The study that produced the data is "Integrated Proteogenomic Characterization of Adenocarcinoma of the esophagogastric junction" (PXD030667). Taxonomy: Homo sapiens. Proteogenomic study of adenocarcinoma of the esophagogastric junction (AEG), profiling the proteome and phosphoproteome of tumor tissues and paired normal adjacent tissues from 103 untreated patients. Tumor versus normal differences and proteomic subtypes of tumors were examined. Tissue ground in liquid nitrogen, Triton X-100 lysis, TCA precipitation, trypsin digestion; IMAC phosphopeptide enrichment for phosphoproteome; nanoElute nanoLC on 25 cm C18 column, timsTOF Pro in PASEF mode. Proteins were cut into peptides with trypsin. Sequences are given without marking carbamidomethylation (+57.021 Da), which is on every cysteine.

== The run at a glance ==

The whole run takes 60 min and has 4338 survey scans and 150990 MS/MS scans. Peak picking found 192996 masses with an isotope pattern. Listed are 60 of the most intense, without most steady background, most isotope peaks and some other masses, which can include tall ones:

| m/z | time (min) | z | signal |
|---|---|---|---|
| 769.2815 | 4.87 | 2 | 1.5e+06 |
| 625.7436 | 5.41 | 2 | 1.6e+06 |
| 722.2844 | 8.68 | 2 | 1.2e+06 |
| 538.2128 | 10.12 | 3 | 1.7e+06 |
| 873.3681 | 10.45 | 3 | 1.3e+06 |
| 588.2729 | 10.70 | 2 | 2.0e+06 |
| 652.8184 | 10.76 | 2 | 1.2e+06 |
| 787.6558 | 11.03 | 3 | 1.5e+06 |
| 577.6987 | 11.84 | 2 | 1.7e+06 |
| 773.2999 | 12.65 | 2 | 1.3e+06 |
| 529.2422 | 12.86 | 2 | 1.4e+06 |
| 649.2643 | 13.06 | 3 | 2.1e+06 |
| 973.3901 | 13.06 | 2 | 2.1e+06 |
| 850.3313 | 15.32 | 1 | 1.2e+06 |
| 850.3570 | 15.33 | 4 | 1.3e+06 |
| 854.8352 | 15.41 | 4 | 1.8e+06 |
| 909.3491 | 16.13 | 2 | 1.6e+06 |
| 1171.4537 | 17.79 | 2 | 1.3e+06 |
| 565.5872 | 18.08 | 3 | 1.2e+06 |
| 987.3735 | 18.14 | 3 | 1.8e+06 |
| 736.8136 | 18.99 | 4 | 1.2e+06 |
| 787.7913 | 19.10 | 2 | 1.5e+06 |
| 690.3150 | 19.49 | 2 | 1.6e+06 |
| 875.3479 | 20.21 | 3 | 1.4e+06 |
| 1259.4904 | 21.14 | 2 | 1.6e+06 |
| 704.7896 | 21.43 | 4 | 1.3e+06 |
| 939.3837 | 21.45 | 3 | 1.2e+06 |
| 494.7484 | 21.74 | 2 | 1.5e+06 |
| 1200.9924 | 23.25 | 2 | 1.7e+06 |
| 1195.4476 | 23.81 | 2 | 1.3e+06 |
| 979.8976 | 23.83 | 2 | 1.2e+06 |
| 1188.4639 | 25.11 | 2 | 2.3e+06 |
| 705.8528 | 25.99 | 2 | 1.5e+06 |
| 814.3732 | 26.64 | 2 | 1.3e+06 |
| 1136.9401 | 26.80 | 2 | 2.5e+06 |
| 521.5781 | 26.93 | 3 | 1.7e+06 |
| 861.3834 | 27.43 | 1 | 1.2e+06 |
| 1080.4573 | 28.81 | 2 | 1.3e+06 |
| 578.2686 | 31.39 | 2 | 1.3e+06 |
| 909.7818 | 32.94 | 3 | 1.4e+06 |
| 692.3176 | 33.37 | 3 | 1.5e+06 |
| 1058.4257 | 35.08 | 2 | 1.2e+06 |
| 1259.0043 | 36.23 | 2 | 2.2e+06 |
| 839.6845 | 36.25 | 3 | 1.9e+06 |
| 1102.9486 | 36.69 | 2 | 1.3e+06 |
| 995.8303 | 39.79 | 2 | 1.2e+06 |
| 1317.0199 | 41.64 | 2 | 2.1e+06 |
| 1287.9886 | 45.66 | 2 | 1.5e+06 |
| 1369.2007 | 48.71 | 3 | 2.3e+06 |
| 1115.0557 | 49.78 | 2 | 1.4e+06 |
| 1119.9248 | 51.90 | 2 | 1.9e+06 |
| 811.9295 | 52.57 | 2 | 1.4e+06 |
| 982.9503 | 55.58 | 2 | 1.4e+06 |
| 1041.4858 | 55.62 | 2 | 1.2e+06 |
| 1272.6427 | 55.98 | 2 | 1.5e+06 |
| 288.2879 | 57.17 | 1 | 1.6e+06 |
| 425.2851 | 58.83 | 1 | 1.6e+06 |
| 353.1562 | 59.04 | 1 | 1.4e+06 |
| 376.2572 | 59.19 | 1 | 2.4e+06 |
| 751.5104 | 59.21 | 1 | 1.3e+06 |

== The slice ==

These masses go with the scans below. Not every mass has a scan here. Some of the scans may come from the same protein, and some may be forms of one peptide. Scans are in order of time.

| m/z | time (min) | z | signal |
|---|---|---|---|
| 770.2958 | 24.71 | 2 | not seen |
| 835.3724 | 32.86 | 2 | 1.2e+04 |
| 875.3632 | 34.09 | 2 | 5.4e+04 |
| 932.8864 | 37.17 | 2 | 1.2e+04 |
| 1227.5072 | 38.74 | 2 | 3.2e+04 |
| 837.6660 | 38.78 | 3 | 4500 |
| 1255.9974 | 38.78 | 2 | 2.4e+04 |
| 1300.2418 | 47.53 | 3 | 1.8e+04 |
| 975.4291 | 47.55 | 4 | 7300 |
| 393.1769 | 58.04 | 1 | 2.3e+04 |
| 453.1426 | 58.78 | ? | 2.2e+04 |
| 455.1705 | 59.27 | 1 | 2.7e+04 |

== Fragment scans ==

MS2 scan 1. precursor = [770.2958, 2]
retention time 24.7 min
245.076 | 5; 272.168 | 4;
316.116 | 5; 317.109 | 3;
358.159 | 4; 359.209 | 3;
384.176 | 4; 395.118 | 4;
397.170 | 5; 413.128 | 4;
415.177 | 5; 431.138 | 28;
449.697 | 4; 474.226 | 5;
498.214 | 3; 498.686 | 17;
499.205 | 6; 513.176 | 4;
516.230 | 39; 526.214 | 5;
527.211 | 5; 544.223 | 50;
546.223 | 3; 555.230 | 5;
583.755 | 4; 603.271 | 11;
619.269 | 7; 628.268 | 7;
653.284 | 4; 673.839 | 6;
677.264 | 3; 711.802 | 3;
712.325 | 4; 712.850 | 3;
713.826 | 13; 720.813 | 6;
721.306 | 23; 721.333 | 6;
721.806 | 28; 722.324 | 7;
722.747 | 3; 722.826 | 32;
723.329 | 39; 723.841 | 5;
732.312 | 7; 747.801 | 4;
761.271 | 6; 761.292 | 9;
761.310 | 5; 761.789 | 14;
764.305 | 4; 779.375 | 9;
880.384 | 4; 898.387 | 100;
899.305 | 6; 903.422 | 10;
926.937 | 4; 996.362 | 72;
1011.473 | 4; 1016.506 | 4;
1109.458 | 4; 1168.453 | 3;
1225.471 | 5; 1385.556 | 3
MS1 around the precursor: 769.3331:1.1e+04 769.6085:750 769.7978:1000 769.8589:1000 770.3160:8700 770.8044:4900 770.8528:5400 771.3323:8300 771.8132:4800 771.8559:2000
Ion assignments: int ED = 245.076, y2+ = 272.168, b3+ = 316.116, int EDL = 358.159, y3+ = 359.209, b4-H2O+ = 413.128, b4+ = 431.138, y8-H3PO4++ = 449.697, y4+ = 474.226, y8++ = 498.686, a5+ = 516.230, b5-H2O+ = 526.214, b5+ = 544.223, y9-H2O++ = 546.223, y9++ = 555.230, y5+ = 603.271, y11-H3PO4++ = 628.268, y11++ = 677.264, prec-H3PO4++ = 721.306, prec-H3PO4++ isotope = 721.806, y6+ = 732.312, prec-H2O++ = 761.292, prec-NH3++ = 761.789, y8-H3PO4+ = 898.387, y7+ = 899.305, y8+ = 996.362, y9-H3PO4+ = 1011.473, y9+ = 1109.458
Assignment: GEEDLPS(+79.97)EEDSPR
Posterior probability: 0.99

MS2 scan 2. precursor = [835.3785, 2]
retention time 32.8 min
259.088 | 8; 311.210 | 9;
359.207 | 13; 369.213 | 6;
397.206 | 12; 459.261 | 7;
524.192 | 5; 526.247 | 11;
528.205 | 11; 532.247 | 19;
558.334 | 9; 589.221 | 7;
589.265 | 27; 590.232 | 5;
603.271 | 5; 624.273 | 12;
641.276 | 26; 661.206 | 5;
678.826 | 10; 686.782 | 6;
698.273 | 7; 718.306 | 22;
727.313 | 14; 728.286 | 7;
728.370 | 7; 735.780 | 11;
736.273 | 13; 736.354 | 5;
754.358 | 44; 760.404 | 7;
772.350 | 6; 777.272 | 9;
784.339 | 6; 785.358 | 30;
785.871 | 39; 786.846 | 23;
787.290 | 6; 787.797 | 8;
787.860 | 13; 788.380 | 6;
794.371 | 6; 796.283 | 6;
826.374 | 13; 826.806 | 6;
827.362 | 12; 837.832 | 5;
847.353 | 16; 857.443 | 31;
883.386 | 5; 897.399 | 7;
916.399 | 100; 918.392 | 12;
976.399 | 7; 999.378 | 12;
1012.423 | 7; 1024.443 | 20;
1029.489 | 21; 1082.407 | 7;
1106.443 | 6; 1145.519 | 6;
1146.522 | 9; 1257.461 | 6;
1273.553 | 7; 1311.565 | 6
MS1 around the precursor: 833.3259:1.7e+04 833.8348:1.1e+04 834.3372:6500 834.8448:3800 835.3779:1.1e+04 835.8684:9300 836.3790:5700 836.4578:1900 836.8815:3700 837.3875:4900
Compared with scan 1, the neutral mass is about 130.17 Da heavier. Recurring here: scan 1's y3+ and y5+. Shifted by that mass: that scan's y7+ to 1029.489 (y9+ here).
Ion assignments: y3+ = 359.207, a4+ = 369.213, b4+ = 397.206, b5+ = 526.247, y5+ = 603.271, b6+ = 641.276, b7-H2O+ = 736.354, b7+ = 754.358, y14++ = 786.846, prec-H2O++ = 826.374, y8+ = 916.399, y9+ = 1029.489, y11+ = 1273.553, b12+ = 1311.565
Assignment: PLGEEDLPSEEDSPR
Posterior probability: 0.99

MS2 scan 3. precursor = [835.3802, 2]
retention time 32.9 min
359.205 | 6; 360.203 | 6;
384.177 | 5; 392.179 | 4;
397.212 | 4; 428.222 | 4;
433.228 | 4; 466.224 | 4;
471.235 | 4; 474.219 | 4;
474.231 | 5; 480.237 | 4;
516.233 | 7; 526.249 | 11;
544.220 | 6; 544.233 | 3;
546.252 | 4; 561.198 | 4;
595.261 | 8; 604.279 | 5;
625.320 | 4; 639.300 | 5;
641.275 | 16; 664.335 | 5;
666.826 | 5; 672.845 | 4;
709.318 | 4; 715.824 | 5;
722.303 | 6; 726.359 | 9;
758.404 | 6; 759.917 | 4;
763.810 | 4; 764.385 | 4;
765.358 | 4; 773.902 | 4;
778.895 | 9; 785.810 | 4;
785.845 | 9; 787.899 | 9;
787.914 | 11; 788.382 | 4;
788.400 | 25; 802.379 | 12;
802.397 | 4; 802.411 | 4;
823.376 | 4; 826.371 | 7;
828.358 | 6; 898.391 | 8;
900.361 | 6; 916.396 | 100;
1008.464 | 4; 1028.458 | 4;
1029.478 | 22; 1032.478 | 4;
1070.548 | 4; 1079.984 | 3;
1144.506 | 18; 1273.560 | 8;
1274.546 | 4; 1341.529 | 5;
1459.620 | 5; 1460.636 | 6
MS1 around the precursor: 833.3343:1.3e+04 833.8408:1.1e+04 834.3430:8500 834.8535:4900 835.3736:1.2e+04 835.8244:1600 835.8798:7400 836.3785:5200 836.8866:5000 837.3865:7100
Same precursor as scan 2 and at about the same time. Recurring here: scan 2's b4+, b5+, b6+, y3+, y8+, y9+ and y11+.
Ion assignments: y3+ = 359.205, b4+ = 397.212, y4+ = 474.231, b5+ = 526.249, b6+ = 641.275, prec-H2O++ = 826.371, y8-H2O+ = 898.391, y8+ = 916.396, y9+ = 1029.478, y10+ = 1144.506, y11+ = 1273.560, y13+ = 1459.620
Assignment: PLGEEDLPSEEDSPR
Posterior probability: 0.99

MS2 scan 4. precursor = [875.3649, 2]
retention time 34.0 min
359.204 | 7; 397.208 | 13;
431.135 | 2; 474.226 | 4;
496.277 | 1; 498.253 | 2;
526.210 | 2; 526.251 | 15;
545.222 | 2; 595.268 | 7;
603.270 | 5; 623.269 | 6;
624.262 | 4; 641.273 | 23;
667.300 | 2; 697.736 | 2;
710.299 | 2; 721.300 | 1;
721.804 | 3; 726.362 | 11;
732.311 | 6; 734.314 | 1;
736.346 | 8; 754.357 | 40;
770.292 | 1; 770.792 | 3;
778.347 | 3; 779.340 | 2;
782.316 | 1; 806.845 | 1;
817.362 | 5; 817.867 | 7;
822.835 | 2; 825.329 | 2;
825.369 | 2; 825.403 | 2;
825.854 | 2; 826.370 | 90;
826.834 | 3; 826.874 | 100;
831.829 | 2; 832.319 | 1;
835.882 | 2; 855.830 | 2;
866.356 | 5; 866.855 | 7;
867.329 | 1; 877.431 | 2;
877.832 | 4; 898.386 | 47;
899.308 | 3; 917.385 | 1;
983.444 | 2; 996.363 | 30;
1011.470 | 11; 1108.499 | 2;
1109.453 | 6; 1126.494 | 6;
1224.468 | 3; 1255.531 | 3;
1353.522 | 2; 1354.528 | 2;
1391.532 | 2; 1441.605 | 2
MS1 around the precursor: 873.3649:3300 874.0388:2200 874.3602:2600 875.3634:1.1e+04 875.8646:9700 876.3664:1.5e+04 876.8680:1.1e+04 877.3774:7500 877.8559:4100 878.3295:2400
Against scan 3, this peptide measures about 79.97 Da heavier. The peaks in common include that scan's b4+, b5+, b6+, y3+ and y4+. Shifted by that mass: scan 3's y8+ to 996.363, y9+ to 1109.453, y10+ to 1224.468, y11+ to 1353.522.
Ion assignments: y3+ = 359.204, b4+ = 397.208, y4+ = 474.226, a5+ = 498.253, b5+ = 526.251, y5+ = 603.270, b6-H2O+ = 623.269, b6+ = 641.273, y13-H3PO4++ = 721.300, a7+ = 726.362, y6+ = 732.311, b7-H2O+ = 736.346, b7+ = 754.357, y13++ = 770.292, prec-H3PO4++ = 826.370, y14++ = 826.834, prec-H3PO4++ isotope = 826.874, prec-H2O++ = 866.356, prec-NH3++ = 866.855, y8-H3PO4+ = 898.386, y7+ = 899.308, y8+ = 996.363, y9-H3PO4+ = 1011.470, y9+ = 1109.453, y10-H3PO4+ = 1126.494, y10+ = 1224.468, y11-H3PO4+ = 1255.531, y11+ = 1353.522, y11+ isotope = 1354.528, b12+ = 1391.532, y13-H3PO4+ = 1441.605
Assignment: PLGEEDLPS(+79.97)EEDSPR
Posterior probability: 0.99

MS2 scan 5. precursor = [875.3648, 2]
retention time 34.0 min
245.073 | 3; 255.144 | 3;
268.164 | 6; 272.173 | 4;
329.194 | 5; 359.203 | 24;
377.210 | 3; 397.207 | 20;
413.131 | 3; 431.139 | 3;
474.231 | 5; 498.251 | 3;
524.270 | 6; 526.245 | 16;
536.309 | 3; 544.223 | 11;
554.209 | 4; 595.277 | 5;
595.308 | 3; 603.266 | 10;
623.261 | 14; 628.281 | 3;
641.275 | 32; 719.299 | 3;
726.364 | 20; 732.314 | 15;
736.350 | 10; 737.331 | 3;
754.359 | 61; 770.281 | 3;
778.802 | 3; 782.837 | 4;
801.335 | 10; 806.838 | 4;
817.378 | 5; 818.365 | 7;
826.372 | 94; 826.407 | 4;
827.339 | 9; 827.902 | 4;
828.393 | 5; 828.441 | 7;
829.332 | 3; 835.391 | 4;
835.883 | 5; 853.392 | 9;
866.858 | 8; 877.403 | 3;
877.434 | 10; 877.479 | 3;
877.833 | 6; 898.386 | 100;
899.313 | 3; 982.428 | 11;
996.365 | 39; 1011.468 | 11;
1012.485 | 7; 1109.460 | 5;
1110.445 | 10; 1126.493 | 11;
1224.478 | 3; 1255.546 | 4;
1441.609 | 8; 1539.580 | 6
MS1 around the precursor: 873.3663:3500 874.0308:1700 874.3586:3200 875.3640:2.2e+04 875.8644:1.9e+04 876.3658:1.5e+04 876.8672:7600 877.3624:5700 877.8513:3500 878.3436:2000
Same precursor as scan 4 and at about the same time. Shared peaks include scan 4's y3+, y4+, y5+, y6+, y7+, y8+, y9+ and y10+.
Ion assignments: y2-NH3+ = 255.144, b3+ = 268.164, y2+ = 272.173, y3+ = 359.203, b4+ = 397.207, int GEED = 431.139, y4+ = 474.231, a5+ = 498.251, b5+ = 526.245, y5+ = 603.266, b6-H2O+ = 623.261, y11-H3PO4++ = 628.281, b6+ = 641.275, a7+ = 726.364, y6+ = 732.314, b7-H2O+ = 736.350, b7+ = 754.359, y7-H3PO4+ = 801.335, prec-H3PO4++ = 826.372, prec-NH3++ = 866.858, y8-H3PO4+ = 898.386, y7+ = 899.313, y8+ = 996.365, y9-H3PO4+ = 1011.468, y9+ = 1109.460, y10-H3PO4+ = 1126.493, y10+ = 1224.478, y11-H3PO4+ = 1255.546, y13-H3PO4+ = 1441.609, y13+ = 1539.580
Assignment: PLGEEDLPS(+79.97)EEDSPR
Posterior probability: 0.99

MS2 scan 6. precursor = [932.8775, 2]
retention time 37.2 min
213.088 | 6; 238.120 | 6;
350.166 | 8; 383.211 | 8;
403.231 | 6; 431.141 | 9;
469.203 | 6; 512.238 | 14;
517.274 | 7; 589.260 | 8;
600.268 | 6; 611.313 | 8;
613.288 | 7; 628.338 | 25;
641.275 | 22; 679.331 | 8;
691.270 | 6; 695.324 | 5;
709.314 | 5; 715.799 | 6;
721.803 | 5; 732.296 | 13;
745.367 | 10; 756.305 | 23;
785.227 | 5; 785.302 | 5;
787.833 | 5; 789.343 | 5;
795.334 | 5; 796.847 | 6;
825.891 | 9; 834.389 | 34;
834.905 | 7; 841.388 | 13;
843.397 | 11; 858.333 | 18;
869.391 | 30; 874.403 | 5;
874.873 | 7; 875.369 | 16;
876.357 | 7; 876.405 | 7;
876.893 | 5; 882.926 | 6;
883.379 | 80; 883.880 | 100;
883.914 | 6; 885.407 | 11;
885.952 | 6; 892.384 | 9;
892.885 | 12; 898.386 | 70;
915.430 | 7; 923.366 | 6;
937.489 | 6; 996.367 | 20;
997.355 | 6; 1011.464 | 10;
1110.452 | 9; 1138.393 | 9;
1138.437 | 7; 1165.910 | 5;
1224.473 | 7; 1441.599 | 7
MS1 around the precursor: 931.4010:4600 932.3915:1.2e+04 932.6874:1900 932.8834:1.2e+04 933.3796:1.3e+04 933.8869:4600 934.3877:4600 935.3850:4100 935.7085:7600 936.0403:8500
Relative to scan 4, the neutral mass is about 115.03 Da heavier. Recurring here: scan 4's y8+ and y10+. Shifted by that mass: that scan's b4+ to 512.238 (b5+ here), b5+ to 641.275 (b6+ here), b6+ to 756.305 (b7+ here), b7+ to 869.391 (b8+ here).
Ion assignments: b2+ = 213.088, int GEED = 431.141, b5+ = 512.238, a6+ = 613.288, b6+ = 641.275, b7+ = 756.305, b8+ = 869.391, y15++ = 875.369, prec-H3PO4++ = 883.880, y8-H3PO4+ = 898.386, y8+ = 996.367, y9-H3PO4+ = 1011.464, y10+ = 1224.473, y13-H3PO4+ = 1441.599
Assignment: DPLGEEDLPSEEDS(+79.97)PR
Posterior probability: 0.70
Competing matches: DPLGEEDLPS(+79.97)EEDSPR [0.10]; something unlisted [0.20]
These differ only in where the modification sits.

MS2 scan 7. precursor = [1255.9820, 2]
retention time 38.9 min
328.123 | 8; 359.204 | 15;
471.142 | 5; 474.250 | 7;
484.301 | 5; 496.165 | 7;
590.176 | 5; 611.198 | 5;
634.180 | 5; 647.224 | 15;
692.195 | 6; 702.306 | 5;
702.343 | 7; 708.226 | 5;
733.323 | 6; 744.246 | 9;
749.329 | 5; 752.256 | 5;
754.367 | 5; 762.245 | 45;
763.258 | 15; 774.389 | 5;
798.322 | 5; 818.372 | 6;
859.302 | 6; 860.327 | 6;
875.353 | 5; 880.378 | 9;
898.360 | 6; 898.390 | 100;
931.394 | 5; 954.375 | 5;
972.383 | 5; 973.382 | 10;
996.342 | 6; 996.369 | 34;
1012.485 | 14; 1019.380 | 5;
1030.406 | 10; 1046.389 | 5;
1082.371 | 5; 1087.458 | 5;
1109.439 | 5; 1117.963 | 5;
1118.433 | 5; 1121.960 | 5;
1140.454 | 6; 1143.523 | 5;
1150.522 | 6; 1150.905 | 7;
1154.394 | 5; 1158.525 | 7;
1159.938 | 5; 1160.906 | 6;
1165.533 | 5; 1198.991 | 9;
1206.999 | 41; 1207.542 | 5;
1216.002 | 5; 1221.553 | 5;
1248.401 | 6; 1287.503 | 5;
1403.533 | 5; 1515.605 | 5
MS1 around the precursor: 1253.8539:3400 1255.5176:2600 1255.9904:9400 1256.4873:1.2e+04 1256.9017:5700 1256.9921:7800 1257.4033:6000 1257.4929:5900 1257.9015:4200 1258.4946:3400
Relative to scan 4, the neutral mass is about 761.23 Da heavier. Recurring here: that scan's y3+, y8+ and y9+. Moved by the same mass: scan 4's b5+ to 1287.503 (b14+ here), b7+ to 1515.605 (b16+ here).
Ion assignments: b5-H2O+ = 328.123, y3+ = 359.204, b8+ = 647.224, b9-H2O+ = 744.246, b9+ = 762.245, b10+ = 859.302, y15++ = 875.353, y8-H3PO4+ = 898.390, b11-H2O+ = 954.375, b11+ = 972.383, y8+ = 996.369, y18-NH3++ = 1046.389, y9+ = 1109.439, y20-NH3++ = 1118.433, b13-H2O+ = 1140.454, prec-H3PO4++ = 1206.999, b14+ = 1287.503, b16+ = 1515.605
Assignment: GGGSSGEDDPLGEEDLPS(+79.97)EEDSPR
Posterior probability: 0.75
Competing matches: GGGSSGEDDPLGEEDLPSEEDS(+79.97)PR [0.10]
These differ only in where the modification sits.

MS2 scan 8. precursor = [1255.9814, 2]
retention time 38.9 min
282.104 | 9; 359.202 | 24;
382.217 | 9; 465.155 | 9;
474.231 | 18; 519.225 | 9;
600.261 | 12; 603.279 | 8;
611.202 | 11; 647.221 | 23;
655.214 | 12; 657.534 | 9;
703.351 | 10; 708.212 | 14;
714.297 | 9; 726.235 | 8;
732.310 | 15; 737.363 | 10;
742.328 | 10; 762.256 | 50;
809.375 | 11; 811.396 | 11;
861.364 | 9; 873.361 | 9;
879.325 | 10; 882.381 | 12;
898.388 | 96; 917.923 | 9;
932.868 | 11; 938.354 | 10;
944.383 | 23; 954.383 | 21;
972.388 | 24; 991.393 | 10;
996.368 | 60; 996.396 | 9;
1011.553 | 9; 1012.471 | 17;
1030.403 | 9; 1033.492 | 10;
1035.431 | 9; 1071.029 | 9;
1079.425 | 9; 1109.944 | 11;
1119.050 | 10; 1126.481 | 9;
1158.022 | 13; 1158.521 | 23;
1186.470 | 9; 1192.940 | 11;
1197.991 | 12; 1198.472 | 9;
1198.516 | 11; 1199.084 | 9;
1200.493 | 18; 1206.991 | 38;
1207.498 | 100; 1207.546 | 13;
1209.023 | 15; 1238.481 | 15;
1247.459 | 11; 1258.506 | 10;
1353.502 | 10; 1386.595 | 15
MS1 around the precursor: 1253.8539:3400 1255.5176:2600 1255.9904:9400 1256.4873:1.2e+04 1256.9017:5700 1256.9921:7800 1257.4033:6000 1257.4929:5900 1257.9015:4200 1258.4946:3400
Against scan 4, the neutral mass is about 761.23 Da heavier. Recurring here: scan 4's y3+, y4+, y5+, y6+, y8+ and y11+.
Ion assignments: y3+ = 359.202, y4+ = 474.231, y5+ = 603.279, b8+ = 647.221, y6-H2O+ = 714.297, y6+ = 732.310, b9+ = 762.256, y8-H3PO4+ = 898.388, y16++ = 932.868, b11-H2O+ = 954.383, b11+ = 972.388, y8+ = 996.368, y10-H3PO4+ = 1126.481, prec-H3PO4++ = 1206.991, prec-H3PO4++ isotope = 1207.498, prec-NH3++ = 1247.459, y11+ = 1353.502
Assignment: GGGSSGEDDPLGEEDLPS(+79.97)EEDSPR
Posterior probability: 0.90

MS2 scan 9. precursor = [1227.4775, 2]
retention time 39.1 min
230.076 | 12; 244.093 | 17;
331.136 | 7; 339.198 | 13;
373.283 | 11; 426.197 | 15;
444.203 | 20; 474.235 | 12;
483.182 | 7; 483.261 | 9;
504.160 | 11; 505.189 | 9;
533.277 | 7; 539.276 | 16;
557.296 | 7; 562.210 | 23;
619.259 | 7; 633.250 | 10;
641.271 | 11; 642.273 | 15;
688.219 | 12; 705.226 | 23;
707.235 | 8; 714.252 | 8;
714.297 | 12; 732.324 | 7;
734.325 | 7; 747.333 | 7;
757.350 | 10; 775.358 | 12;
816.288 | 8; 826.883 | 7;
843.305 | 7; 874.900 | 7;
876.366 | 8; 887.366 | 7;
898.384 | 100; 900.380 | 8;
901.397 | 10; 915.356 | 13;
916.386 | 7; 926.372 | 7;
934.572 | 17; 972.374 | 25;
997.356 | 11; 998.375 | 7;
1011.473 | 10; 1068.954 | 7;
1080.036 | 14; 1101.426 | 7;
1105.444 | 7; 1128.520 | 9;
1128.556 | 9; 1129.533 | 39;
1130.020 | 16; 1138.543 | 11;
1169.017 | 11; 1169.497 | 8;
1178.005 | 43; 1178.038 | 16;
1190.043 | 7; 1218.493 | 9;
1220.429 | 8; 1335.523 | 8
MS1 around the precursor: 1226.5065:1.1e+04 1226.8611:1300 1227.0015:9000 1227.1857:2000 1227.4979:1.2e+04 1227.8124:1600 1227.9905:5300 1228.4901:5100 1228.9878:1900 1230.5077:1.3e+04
Compared with scan 4, this peptide measures about 704.23 Da heavier. Shared peaks include scan 4's y4+ and y6+. Moved by the same mass: that scan's b4+ to 1101.426 (b12+ here).
Ion assignments: y4+ = 474.235, int PLGEED = 641.271, b8+ = 705.226, y6-H2O+ = 714.297, y6+ = 732.324, a10+ = 887.366, y8-H3PO4+ = 898.384, b10+ = 915.356, b11+ = 972.374, y9-H3PO4+ = 1011.473, b12+ = 1101.426, prec-H2O++ = 1218.493, y11-H2O+ = 1335.523
Assignment: GGSSGEDDPLGEEDLPS(+79.97)EEDSPR
Posterior probability: 0.60
Competing matches: GGSSGEDDPLGEEDLPSEEDS(+79.97)PR [0.30]; something unlisted [0.10]
These differ only in where the modification sits.

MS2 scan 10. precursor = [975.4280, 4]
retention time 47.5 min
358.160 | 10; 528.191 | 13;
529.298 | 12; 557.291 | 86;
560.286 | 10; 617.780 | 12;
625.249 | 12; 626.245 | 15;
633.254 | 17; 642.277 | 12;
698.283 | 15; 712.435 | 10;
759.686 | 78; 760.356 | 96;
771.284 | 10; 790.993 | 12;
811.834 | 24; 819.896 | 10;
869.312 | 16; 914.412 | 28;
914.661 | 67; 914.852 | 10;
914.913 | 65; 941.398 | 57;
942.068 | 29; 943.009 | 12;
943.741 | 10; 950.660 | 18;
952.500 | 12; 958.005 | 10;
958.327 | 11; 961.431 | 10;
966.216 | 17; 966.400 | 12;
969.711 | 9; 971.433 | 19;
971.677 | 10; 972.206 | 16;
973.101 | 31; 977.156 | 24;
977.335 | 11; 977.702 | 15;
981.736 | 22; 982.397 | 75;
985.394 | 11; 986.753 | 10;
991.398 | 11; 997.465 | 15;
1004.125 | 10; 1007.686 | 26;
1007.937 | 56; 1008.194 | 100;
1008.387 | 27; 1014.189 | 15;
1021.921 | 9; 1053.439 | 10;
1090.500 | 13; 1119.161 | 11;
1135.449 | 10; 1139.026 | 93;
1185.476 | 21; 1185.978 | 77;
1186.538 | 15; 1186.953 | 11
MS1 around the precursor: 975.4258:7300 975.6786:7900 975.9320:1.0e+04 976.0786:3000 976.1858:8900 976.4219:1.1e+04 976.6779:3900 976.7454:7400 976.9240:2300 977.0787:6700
Ion assignments: nothing assigned
Assignment: no peptide assigned

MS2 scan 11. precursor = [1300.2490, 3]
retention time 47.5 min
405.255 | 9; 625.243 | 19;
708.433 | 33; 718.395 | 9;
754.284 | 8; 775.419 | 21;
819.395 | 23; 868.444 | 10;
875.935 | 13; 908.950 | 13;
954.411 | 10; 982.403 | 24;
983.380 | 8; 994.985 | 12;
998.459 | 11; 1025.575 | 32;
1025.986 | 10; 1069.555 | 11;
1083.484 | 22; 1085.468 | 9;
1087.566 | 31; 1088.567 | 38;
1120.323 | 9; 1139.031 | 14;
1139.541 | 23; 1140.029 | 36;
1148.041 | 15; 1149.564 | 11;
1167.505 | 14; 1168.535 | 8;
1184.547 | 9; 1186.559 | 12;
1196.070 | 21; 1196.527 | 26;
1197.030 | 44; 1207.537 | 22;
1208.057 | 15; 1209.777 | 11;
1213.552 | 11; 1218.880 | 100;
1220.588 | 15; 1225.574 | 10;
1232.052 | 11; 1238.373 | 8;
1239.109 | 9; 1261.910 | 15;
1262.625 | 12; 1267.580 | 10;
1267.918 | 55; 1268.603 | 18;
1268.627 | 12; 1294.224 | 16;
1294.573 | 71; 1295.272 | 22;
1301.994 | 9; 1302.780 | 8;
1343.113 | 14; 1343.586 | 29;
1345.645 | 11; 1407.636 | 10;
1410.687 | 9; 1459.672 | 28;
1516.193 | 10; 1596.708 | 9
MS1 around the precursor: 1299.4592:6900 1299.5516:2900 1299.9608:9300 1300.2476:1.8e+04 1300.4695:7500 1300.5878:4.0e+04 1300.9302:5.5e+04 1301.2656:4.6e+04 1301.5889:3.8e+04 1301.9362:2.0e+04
Ion assignments: b6+ = 625.243, b7+ = 754.284, a9+ = 954.411, b9+ = 982.403, y20++ = 1139.031, y20++ isotope = 1139.541, y21-H2O++ = 1186.559, y33+++ = 1218.880, prec-H3PO4+++ = 1267.580, y23-H3PO4++ = 1268.627, prec-H2O+++ = 1294.224, prec-NH3+++ = 1294.573, y12+ = 1410.687
Assignment: EDPPGEEDLPGEEDLPGEEDLPEVKPKS(+79.97)EEEGSLK
Posterior probability: 0.30
Competing matches: EDPPGEEDLPGEEDLPGEEDLPEVKPKSEEEGS(+79.97)LK [0.25]; VGCVDTRSGNCYLDIRPRGDNGDTACSNEIGVGVSK [0.05]; something unlisted [0.40]

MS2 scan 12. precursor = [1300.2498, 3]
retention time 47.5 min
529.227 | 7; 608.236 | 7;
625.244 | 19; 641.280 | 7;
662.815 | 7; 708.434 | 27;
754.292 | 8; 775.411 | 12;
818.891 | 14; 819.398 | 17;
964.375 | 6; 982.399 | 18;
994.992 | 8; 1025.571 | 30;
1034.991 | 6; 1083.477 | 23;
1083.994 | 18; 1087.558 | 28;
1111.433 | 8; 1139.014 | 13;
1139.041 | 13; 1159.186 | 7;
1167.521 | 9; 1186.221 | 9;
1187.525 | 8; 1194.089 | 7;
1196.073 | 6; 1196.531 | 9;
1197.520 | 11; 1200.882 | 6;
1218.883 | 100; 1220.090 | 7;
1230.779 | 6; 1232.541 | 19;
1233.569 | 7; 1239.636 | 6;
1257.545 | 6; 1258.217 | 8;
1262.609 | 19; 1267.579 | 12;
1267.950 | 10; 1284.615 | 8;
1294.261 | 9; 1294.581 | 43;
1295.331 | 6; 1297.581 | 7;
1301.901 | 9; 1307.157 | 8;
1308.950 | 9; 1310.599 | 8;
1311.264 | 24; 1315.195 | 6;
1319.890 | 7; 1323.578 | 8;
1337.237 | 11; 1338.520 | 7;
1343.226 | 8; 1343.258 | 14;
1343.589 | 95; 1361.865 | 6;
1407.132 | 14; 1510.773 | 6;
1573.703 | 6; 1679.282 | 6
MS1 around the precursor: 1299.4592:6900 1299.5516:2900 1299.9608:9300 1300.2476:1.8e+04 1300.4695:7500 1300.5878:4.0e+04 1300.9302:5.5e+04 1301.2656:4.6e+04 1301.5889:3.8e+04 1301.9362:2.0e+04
Ion assignments: b6+ = 625.244, b7+ = 754.292, y14++ = 818.891, y14++ isotope = 819.398, b9-H2O+ = 964.375, b9+ = 982.399, y20++ = 1139.041, y33+++ = 1218.883, prec-H3PO4+++ = 1267.579, prec-H2O+++ = 1294.261, prec-NH3+++ = 1294.581, b26++ = 1407.132
Assignment: EDPPGEEDLPGEEDLPGEEDLPEVKPKS(+79.97)EEEGSLK
Posterior probability: 0.35
Competing matches: EDPPGEEDLPGEEDLPGEEDLPEVKPKSEEEGS(+79.97)LK [0.25]; something unlisted [0.40]
These differ only in where the modification sits.

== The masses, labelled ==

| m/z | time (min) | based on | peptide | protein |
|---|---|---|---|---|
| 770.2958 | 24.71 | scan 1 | GEEDLPS(+79.97)EEDSPR | CA9 |
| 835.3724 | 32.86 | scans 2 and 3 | PLGEEDLPSEEDSPR | CA9 |
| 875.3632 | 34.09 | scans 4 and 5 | PLGEEDLPS(+79.97)EEDSPR | CA9 |
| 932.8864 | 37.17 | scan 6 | DPLGEEDLPSEEDS(+79.97)PR (uncertain) | CA9, if the peptide is right |
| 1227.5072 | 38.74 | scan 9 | GGSSGEDDPLGEEDLPS(+79.97)EEDSPR (site uncertain) | CA9 |
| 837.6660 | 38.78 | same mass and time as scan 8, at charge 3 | GGGSSGEDDPLGEEDLPS(+79.97)EEDSPR | CA9 |
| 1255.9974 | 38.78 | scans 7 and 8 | GGGSSGEDDPLGEEDLPS(+79.97)EEDSPR | CA9 |
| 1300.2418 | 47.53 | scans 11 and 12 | EDPPGEEDLPGEEDLPGEEDLPEVKPKS(+79.97)EEEGSLK (only a guess) | CA9, if the peptide is right |
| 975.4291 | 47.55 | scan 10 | no label | - |
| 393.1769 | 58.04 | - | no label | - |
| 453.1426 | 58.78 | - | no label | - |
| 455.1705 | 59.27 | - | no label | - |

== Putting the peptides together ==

- Scans 1, 2, 3, 4, 5, 7, 8 and 9: 4 peptides of Carbonic anhydrase 9 (CA9, Q16790). These scans cover residues 50-73 of its 459 residues. Scans 6, 11 and 12 may belong here too.